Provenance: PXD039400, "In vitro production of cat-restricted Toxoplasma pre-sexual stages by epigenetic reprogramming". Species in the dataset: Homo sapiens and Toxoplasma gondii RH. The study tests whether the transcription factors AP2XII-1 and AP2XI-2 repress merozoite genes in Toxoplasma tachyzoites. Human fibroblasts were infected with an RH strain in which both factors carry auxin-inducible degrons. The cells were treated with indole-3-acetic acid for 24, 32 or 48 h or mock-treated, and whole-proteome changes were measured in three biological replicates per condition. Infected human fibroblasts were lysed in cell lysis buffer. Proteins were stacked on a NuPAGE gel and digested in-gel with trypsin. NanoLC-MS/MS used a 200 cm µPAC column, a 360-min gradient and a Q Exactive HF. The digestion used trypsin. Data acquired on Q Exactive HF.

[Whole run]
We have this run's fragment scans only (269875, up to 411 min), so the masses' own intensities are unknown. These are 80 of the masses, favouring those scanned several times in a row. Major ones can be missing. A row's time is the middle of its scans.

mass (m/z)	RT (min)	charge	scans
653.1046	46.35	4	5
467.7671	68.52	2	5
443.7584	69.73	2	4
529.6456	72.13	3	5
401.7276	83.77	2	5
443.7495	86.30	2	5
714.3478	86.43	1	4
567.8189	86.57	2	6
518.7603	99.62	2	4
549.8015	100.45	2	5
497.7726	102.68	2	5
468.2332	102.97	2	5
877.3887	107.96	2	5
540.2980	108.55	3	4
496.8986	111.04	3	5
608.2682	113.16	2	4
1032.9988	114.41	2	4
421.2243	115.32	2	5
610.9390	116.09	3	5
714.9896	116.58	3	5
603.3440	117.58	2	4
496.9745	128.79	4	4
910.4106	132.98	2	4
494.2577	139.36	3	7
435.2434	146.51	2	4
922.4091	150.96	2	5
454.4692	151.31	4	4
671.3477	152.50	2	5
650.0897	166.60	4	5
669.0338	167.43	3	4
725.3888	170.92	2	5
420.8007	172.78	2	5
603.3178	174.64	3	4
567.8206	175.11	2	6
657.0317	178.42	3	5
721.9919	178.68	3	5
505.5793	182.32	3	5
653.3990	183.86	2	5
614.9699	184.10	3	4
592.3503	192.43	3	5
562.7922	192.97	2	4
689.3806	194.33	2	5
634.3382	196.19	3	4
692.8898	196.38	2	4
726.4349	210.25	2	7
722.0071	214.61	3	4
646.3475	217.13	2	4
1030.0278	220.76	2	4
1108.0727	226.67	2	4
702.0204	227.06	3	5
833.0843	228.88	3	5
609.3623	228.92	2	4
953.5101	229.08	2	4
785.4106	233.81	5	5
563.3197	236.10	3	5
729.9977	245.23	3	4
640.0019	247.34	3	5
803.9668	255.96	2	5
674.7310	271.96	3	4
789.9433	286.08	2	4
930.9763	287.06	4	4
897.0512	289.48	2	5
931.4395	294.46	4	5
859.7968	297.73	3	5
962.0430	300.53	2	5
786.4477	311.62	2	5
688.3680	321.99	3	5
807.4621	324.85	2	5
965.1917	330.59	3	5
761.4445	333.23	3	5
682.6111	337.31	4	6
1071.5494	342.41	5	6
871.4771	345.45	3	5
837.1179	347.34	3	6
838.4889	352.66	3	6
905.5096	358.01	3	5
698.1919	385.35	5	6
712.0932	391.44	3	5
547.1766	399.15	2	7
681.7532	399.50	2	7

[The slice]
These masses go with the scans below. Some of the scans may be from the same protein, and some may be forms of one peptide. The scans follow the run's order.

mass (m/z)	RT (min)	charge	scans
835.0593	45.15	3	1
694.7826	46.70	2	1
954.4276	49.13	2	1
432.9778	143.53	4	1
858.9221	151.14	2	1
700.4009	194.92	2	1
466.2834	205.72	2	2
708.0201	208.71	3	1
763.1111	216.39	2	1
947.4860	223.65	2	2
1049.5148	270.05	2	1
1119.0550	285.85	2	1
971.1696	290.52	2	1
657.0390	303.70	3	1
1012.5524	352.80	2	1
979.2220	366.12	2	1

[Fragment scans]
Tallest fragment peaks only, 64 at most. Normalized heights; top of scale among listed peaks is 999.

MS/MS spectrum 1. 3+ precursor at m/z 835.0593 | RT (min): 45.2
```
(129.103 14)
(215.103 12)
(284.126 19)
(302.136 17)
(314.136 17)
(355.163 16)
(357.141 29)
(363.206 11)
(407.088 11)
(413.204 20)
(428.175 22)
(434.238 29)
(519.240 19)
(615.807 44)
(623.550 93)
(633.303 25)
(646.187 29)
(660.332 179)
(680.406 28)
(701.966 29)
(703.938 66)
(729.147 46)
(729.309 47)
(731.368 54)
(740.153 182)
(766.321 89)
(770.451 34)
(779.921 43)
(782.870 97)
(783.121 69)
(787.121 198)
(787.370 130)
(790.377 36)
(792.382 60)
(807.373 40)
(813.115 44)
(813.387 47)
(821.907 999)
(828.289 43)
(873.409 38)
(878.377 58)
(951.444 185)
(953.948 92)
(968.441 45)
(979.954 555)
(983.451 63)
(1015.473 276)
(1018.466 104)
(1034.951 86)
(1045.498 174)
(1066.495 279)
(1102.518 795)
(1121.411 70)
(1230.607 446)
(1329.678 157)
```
Match: VDSATAGSGDPSEVKGGEQAPEGTTR, 0.99
Protein: Uncharacterized protein (BN1205_061950, B9Q792, Toxoplasma gondii)
Fragment assignments: y4 434.238; y6 660.332; y7 731.368; y10 1045.498; y11 1102.518; y12 1230.607; y12^2+ 615.807; y13 1329.678; y16^2+ 821.907; y19^2+ 951.444; y20^2+ 979.954; y21^2+ 1015.473; b2 215.103; b3 302.136; y16-17^2+ 813.387; b3-18 284.126; b4-18 355.163; b19-17^2+ 878.377; int(PSE) 314.136; int(SGDP) 357.141; int(PSEV) 413.204

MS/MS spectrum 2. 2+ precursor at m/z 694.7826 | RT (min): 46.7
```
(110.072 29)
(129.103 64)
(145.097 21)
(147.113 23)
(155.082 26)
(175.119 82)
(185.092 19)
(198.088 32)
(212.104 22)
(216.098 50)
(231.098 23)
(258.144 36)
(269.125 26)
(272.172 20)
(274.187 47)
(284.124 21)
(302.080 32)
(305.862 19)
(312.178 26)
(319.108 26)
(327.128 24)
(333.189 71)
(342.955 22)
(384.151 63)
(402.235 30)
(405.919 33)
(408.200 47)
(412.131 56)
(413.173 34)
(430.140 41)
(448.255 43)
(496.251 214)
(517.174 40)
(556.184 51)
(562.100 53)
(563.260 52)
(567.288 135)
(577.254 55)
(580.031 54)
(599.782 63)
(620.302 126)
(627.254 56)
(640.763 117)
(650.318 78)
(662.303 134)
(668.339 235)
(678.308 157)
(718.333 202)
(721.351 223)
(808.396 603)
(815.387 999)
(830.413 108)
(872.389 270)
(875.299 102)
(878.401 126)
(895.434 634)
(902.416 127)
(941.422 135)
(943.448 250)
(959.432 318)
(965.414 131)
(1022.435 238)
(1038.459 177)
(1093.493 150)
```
Match: C(pyrocam)ASQSGM(ox)TAYGTR, 0.70
Protein: Calponin-2 (CNN2, Q99439, Homo sapiens), if the peptide is right
Fragment assignments: y1 175.119; y3 333.189; y4 496.251; y5 567.288; y6 668.339; y8 872.389; y9 959.432; b3 302.080; b4 430.140; b5 517.174; y6-18 650.318; y8-64 808.396; y9-64 895.434; y9-18 941.422; b4-18 412.131; b6-18 556.184; b9-18 875.299

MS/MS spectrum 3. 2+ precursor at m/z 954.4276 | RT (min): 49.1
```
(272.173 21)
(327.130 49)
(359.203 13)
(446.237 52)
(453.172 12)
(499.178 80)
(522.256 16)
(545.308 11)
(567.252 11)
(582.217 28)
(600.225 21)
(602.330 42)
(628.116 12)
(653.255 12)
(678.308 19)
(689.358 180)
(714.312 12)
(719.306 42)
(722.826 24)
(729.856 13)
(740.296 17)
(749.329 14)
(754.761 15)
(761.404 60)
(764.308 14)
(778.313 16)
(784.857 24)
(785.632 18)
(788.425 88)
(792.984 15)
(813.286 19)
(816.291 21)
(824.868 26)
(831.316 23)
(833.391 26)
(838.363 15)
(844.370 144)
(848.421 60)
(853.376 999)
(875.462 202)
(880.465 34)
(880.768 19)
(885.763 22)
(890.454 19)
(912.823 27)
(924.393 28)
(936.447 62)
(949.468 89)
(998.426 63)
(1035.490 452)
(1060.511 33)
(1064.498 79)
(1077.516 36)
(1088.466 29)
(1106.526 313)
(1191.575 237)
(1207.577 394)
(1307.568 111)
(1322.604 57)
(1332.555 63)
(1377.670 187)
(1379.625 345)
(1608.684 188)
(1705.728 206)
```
Match: TTPGGDGDTAC(cam)SVSGVSSPR, 0.99
Protein: Uncharacterized protein (BN1205_061950, B9Q792, Toxoplasma gondii)
Fragment assignments: y2 272.173; y3 359.203; y4 446.237; y5 545.308; y6 602.330; y7 689.358; y8 788.425; y9 875.462; y10 1035.490; y11 1106.526; y12 1207.577; y13 1322.604; y14 1379.625; y17 1608.684; y18^2+ 853.376; y18-18^2+ 844.370; int(PGGD) 327.130; int(PGGDGD) 499.178

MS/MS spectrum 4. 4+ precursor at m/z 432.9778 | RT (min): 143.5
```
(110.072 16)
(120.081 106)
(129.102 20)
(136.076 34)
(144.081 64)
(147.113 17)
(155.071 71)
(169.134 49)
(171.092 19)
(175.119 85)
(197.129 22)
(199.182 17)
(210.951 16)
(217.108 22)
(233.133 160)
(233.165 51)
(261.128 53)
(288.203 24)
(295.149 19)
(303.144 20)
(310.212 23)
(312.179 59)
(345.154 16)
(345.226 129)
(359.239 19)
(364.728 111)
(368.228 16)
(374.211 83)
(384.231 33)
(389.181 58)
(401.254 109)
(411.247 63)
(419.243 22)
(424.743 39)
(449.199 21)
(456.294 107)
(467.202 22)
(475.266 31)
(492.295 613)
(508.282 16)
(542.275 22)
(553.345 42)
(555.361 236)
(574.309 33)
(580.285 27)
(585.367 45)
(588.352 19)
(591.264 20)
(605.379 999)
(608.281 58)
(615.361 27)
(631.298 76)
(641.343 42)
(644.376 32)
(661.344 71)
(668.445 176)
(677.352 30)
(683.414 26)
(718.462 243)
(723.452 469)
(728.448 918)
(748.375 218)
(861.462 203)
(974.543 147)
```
Match: FLDGANHLLSSYVHR, 0.99
Protein: Uncharacterized protein (BN1205_061950, B9Q792, Toxoplasma gondii)
Fragment assignments: y1 175.119; y2 312.179; y3 411.247; y4 574.309; y5 661.344; y6 748.375; y7 861.462; y8 974.543; y12^2+ 677.352; y2-17 295.149; a2 233.165; imm(H) 110.072; imm(F) 120.081; imm(Y) 136.076
Another precursor seems to contribute: M(ox)LLFGLR/2 at m/z 433.25, with b2 261.128; y2 288.203; y3 345.226; b3 374.211; y4 492.295; y5 605.379; y6 718.462

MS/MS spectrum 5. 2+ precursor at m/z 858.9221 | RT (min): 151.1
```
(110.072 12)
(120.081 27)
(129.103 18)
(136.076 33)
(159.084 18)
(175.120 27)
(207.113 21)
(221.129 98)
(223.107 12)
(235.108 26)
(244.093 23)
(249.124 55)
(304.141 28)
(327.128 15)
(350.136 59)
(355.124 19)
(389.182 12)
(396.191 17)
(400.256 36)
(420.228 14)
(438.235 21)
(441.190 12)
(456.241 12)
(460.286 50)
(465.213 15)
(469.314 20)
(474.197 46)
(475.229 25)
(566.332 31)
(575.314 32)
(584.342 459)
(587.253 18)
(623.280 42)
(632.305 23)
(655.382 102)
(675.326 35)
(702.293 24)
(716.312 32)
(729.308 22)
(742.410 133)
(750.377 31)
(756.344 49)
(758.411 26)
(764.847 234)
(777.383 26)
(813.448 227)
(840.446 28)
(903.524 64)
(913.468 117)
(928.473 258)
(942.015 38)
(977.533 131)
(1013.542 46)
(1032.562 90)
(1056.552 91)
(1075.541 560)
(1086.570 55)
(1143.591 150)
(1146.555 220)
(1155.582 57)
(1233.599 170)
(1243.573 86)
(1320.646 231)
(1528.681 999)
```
Match: TFFSSAFDASAPSGPVK with an M+1 precursor, 0.99
Protein: Uncharacterized protein (BN1205_061950, B9Q792, Toxoplasma gondii)
Fragment assignments: y4 400.256; y6 584.342; y7 655.382; y8 742.410; y9 813.448; y10 928.473; y11 1075.541; y13 1233.599; y14 1320.646; b2 249.124; b3 396.191; y1-18 129.103; y6-18 566.332; b4-18 465.213; b6-18 623.280; a2 221.129; int(FS-28) 207.113; int(FS) 235.108; int(PSGPV) 438.235; imm(F) 120.081

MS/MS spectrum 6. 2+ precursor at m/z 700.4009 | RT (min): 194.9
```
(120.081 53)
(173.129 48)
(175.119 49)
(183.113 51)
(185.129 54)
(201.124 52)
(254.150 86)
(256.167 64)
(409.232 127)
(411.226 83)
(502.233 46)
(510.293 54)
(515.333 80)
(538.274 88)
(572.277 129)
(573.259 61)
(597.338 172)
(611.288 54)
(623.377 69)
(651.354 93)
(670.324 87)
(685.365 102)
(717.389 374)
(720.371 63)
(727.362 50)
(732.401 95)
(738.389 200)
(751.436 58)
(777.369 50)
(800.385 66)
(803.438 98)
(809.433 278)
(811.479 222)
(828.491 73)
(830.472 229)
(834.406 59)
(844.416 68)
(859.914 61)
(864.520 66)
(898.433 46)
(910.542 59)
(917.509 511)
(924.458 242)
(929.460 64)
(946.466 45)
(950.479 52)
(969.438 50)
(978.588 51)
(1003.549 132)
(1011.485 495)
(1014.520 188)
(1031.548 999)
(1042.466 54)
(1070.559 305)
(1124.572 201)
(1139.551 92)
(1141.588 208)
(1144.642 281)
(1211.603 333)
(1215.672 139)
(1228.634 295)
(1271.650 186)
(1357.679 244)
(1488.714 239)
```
Match: LAALNSLSDALGVR, 0.99
Protein: Uncharacterized protein (BN1205_061950, B9Q792, Toxoplasma gondii)
Fragment assignments: y1 175.119; y5 515.333; y7 717.389; y8 830.472; y9 917.509; y10 1031.548; y11 1144.642; y12 1215.672; b2 185.129; b3 256.167; y10-17 1014.520
Another precursor seems to contribute: QYINAIKDYELQLVTYK/3 at m/z 701.38, with y3 411.226; y4 510.293; y5 623.377; y6 751.436; y7 864.520; y10 1271.650

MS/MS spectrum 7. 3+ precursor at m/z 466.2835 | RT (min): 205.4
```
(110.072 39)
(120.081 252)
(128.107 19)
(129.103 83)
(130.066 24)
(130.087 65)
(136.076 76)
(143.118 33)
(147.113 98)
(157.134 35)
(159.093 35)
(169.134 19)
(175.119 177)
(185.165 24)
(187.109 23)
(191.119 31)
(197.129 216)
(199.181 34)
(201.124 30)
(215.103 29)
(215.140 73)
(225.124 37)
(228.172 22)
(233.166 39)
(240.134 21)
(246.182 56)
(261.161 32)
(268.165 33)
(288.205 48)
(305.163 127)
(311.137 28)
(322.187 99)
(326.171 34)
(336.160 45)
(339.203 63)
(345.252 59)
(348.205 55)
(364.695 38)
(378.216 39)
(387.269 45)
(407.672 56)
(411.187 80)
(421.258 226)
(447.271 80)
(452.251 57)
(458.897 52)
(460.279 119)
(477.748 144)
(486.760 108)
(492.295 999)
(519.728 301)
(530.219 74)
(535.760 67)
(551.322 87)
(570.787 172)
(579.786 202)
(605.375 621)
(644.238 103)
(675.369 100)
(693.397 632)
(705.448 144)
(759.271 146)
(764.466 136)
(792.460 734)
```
Match: KPQLPEVLAVFR, 0.99
Protein: Uncharacterized protein (BN1205_061950, B9Q792, Toxoplasma gondii)
Fragment assignments: y1 175.119; y2 322.187; y3 421.258; y4 492.295; y5 605.375; b6 693.397; b7 792.460; y2-17 305.163; b6-18 675.369; a7 764.466; prec-18^3+ 460.279; int(PEV) 326.171; int(PQL) 339.203; imm(F) 120.081

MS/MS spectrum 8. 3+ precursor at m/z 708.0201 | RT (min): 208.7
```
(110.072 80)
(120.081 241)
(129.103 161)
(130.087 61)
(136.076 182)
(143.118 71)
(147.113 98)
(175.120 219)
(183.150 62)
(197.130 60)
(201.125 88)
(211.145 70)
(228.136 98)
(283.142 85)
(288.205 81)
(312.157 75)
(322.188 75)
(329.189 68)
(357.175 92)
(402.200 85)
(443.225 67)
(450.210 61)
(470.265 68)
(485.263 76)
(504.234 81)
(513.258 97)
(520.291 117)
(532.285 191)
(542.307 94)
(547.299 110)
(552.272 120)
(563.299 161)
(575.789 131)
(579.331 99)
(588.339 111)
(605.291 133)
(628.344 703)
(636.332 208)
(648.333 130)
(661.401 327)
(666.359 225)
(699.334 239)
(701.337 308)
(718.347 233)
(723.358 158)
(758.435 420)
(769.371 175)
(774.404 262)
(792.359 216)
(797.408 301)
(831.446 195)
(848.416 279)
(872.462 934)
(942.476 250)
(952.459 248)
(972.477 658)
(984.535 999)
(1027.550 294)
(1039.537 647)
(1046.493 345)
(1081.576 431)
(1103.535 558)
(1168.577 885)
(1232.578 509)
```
Match: SSGGLLGFGLEGPTFHEM(ox)IR with an M+1 precursor, 0.90
Protein: Uncharacterized protein (BN1205_061950, B9Q792, Toxoplasma gondii)
Fragment assignments: y1 175.120; y2 288.205; y5 701.337; y6 848.416; y9 1103.535; y9^2+ 552.272; y10 1232.578; b5 402.200; y9-64 1039.537; y10-64 1168.577; imm(H) 110.072; imm(F) 120.081

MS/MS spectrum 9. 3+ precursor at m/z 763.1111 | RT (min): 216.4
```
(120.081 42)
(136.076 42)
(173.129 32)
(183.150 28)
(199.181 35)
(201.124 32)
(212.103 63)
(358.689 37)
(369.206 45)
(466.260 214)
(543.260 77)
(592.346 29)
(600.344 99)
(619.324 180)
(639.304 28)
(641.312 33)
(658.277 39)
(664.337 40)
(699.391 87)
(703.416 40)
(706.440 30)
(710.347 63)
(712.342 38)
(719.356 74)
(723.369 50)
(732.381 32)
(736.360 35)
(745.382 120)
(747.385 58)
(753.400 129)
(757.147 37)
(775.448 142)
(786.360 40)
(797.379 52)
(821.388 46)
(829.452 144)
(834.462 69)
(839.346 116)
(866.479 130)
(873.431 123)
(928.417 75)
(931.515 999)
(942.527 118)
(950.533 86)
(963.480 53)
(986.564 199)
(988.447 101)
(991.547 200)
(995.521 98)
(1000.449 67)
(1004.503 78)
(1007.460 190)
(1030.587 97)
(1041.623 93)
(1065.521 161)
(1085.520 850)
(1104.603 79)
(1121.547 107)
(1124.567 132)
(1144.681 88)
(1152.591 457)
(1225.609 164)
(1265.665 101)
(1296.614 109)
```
Match: SLLPPGVPGNPLLVPPHPSQLR with an M+2 precursor, 0.90
Protein: Uncharacterized protein (BN1205_061950, B9Q792, Toxoplasma gondii)
Fragment assignments: y5 600.344; y6^2+ 369.206; y7 834.462; y8 931.515; y8^2+ 466.260; y9 1030.587; y19^2+ 986.564; b2 201.124; a2 173.129; int(PGNPLL) 592.346

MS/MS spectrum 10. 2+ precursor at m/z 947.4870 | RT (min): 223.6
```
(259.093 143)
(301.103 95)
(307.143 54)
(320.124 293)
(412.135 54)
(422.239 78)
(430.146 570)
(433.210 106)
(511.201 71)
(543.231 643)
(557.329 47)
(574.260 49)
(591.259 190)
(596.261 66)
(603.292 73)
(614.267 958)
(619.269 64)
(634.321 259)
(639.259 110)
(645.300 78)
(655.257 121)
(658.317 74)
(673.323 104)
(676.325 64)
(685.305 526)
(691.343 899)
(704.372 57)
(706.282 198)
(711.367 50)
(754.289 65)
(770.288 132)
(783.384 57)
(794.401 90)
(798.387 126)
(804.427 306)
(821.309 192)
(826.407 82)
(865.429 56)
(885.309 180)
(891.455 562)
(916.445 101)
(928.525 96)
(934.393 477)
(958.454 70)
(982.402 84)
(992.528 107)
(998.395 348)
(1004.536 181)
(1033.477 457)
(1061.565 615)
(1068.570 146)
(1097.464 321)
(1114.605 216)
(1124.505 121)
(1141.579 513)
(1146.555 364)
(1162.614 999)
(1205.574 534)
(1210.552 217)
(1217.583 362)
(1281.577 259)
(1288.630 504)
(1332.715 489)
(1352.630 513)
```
Match: TW(diox)IEGLTGLSIGPDFQK, 0.90
Protein: Calponin-2 (CNN2, Q99439, Homo sapiens)
Fragment assignments: y3 422.239; y5 634.321; y6 691.343; y7 804.427; y8 891.455; y9 1004.536; y10 1061.565; y11 1162.614; y13 1332.715; b2 320.124; b3 433.210; b5 619.269; y6-18 673.323

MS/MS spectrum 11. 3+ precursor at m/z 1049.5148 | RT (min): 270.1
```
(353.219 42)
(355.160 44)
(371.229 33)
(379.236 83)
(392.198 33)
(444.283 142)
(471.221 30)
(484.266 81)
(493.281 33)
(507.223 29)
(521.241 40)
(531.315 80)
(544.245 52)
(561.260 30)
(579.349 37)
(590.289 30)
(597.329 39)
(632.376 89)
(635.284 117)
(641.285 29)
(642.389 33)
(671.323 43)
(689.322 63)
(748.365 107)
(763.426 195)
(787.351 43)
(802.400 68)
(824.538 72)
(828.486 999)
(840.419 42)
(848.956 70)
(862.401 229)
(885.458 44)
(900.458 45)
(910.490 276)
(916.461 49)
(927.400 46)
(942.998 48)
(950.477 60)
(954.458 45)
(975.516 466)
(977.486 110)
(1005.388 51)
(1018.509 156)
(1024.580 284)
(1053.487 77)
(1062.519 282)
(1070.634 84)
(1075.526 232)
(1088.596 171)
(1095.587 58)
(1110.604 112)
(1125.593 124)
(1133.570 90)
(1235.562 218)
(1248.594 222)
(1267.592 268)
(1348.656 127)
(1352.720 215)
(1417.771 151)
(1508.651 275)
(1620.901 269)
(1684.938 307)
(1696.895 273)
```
Match: unidentified
Part of the spectrum fits: TVPPALPGVMFLSGGQSEEDASLNLNEMNK/3 at m/z 1049.18, with y3 392.198; y4 521.241; b6 579.349; y5 635.284; y6 748.365; y9 1062.519; b11 1110.604; y10 1133.570; y11 1248.594

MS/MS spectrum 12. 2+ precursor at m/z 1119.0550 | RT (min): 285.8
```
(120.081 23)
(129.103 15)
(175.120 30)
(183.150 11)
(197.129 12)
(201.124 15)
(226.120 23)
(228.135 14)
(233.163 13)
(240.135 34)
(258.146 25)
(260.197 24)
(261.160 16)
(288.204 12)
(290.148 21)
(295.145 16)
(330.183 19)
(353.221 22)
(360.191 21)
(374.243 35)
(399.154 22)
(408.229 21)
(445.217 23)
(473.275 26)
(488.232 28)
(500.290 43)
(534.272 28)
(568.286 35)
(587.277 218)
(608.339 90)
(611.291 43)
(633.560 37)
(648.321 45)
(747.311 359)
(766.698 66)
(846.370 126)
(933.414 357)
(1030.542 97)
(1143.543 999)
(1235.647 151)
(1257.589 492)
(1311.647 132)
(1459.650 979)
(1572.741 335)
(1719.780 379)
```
Match: LGSLFFLSDNPLSVC(cam)PAEDR, 0.99
Protein: Uncharacterized protein (BN1205_061950, B9Q792, Toxoplasma gondii)
Fragment assignments: y1 175.120; y2 290.148; y5 587.277; y6 747.311; y7 846.370; y8 933.414; y10 1143.543; y11 1257.589; y13 1459.650; y14 1572.741; y15 1719.780; b3 258.146; b3-18 240.135; b4-18 353.221; b5-18 500.290; int(SL) 201.124; int(LF-28) 233.163; int(LF) 261.160; int(FF) 295.145; int(LFF) 408.229; imm(F) 120.081

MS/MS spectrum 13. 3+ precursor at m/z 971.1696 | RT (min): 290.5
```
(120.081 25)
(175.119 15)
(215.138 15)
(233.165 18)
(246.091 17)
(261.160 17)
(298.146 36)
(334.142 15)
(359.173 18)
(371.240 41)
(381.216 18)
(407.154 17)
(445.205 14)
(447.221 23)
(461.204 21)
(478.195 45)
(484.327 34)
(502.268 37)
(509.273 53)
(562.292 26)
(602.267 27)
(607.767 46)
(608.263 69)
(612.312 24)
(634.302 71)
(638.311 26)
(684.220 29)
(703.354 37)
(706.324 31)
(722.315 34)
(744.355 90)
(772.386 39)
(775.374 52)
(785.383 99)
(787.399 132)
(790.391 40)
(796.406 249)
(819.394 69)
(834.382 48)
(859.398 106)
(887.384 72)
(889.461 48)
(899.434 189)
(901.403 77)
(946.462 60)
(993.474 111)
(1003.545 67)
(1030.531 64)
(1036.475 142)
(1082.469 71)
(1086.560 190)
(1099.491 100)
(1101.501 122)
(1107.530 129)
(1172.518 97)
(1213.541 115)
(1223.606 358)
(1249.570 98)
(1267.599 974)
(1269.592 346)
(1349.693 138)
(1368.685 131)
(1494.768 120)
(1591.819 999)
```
Match: LFADMTLTELALPATVHSTLNDVNAPR with an M+1 precursor, 0.90
Protein: Putative transmembrane protein (BN1205_081530, B9QEW3, Toxoplasma gondii)
Fragment assignments: y1 175.119; y7 785.383; y10 1086.560; y11 1223.606; y11^2+ 612.312; y14 1494.768; y15 1591.819; y15^2+ 796.406; b2 261.160; b4 447.221; b26^2+ 1368.685; y13-18^2+ 703.354; y15-18^2+ 787.399; a2 233.165; int(FAD) 334.142; int(DMTL) 461.204; imm(F) 120.081

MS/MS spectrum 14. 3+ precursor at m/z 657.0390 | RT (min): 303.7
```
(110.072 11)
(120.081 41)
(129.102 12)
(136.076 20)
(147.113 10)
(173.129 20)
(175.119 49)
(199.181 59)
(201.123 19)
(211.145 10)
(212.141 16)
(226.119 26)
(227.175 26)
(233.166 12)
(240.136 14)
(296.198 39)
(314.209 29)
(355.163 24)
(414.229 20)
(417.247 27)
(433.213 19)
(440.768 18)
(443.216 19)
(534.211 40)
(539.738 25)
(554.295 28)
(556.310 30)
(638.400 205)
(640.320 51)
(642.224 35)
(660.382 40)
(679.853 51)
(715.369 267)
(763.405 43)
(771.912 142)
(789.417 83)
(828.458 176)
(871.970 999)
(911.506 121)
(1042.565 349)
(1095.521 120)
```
Match: LLSLLAAVEREEVELER, 0.90
Protein: Uncharacterized protein (BN1205_061950, B9Q792, Toxoplasma gondii)
Fragment assignments: y1 175.119; y3 417.247; y11^2+ 679.853; y12^2+ 715.369; y13^2+ 771.912; y14^2+ 828.458; y15^2+ 871.970; b2 227.175; b3 314.209; y7-18^2+ 443.216; y13-17^2+ 763.405; b3-18 296.198; a2 199.181; int(LS-28) 173.129; int(LS) 201.123

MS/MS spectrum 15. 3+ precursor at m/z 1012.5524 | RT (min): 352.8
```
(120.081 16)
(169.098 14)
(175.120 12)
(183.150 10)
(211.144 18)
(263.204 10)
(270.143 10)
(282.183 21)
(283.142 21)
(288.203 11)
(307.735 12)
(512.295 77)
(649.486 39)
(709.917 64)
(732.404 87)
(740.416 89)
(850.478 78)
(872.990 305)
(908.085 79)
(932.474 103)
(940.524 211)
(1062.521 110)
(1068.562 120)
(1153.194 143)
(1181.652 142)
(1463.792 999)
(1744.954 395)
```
Match: AVSAFSQLSTSPIPALPNALQSIIDLHSR with an M+2 precursor, 0.75; else AVSAFSQ(deam)LSTSPIPALPNALQSIIDLHSR with an M+1 precursor, 0.15
A deamidated peptide is hard to tell from a heavier isotope of the unmodified one.
Protein: Putative transmembrane protein (BN1205_081530, B9QEW3, Toxoplasma gondii)
Fragment assignments under the best match: y1 175.120; y4 512.295; y6 740.416; y8 940.524; y9 1068.562; y10 1181.652; y13 1463.792; y13^2+ 732.404; y16 1744.954; y16^2+ 872.990; b11-17 1062.521; int(PA) 169.098; int(PI-28) 183.150; int(PI) 211.144; int(IPA) 282.183; int(PNA) 283.142; imm(F) 120.081

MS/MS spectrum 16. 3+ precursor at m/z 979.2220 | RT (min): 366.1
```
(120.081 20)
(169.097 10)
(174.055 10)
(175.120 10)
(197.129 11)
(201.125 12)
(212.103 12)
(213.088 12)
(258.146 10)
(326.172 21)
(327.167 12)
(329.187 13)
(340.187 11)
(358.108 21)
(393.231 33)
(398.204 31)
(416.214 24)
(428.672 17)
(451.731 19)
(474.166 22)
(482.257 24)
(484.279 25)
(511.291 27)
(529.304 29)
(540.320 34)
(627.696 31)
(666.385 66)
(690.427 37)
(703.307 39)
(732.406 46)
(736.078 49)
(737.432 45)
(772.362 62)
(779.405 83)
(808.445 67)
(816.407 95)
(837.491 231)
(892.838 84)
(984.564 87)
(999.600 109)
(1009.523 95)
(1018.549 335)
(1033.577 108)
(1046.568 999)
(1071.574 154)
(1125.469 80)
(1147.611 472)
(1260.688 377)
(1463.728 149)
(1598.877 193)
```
Match: SSLGALPPSLSLAAAGPAILTPAVASLDAFR with an M+1 precursor, 0.90
Protein: Uncharacterized protein (BN1205_061950, B9Q792, Toxoplasma gondii)
Fragment assignments: y1 175.120; y3 393.231; y7 779.405; y10 1046.568; y11 1147.611; y12 1260.688; y16 1598.877; b5 416.214; b6 529.304; b4-18 327.167; b5-18 398.204; b6-18 511.291; int(PA) 169.097; int(SL) 201.125; int(SLG) 258.146; imm(F) 120.081

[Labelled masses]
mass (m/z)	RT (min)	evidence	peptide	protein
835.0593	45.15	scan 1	VDSATAGSGDPSEVKGGEQAPEGTTR	Uncharacterized protein (B9Q792)
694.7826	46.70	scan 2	C(pyrocam)ASQSGM(ox)TAYGTR (uncertain)	CNN2, if the peptide is right
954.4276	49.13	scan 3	TTPGGDGDTAC(cam)SVSGVSSPR	Uncharacterized protein (B9Q792)
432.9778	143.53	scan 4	FLDGANHLLSSYVHR	Uncharacterized protein (B9Q792)
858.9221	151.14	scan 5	TFFSSAFDASAPSGPVK with an M+1 precursor	Uncharacterized protein (B9Q792)
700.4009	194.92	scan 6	LAALNSLSDALGVR	Uncharacterized protein (B9Q792)
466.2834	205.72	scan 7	KPQLPEVLAVFR	Uncharacterized protein (B9Q792)
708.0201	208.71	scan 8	SSGGLLGFGLEGPTFHEM(ox)IR with an M+1 precursor	Uncharacterized protein (B9Q792)
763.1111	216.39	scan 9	SLLPPGVPGNPLLVPPHPSQLR with an M+2 precursor	Uncharacterized protein (B9Q792)
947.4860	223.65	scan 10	TW(diox)IEGLTGLSIGPDFQK	CNN2
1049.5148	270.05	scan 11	unassigned	-
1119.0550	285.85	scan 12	LGSLFFLSDNPLSVC(cam)PAEDR	Uncharacterized protein (B9Q792)
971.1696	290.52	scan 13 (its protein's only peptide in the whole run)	LFADMTLTELALPATVHSTLNDVNAPR with an M+1 precursor	Putative transmembrane protein (B9QEW3) (rests on one peptide)
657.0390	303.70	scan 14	LLSLLAAVEREEVELER	Uncharacterized protein (B9Q792)
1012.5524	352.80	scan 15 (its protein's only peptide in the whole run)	AVSAFSQLSTSPIPALPNALQSIIDLHSR with an M+2 precursor (uncertain)	Putative transmembrane protein (B9QEW3) (rests on one peptide)
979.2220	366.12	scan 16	SSLGALPPSLSLAAAGPAILTPAVASLDAFR with an M+1 precursor	Uncharacterized protein (B9Q792)

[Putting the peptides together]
- Scans 1, 3, 4, 5, 6, 7, 8, 9, 12, 14 and 16: 11 peptides of Uncharacterized protein (BN1205_061950, B9Q792, Toxoplasma gondii). These scans cover residues 245-264, 298-317, 1504-1520, 2099-2115, 2257-2276, 2395-2445, 2537-2579 and 2971-2996 of its 4118 residues.
- Scans 13 and 15: 2 peptides of Putative transmembrane protein (BN1205_081530, B9QEW3, Toxoplasma gondii). These scans cover residues 81-107 and 161-189 of its 878 residues.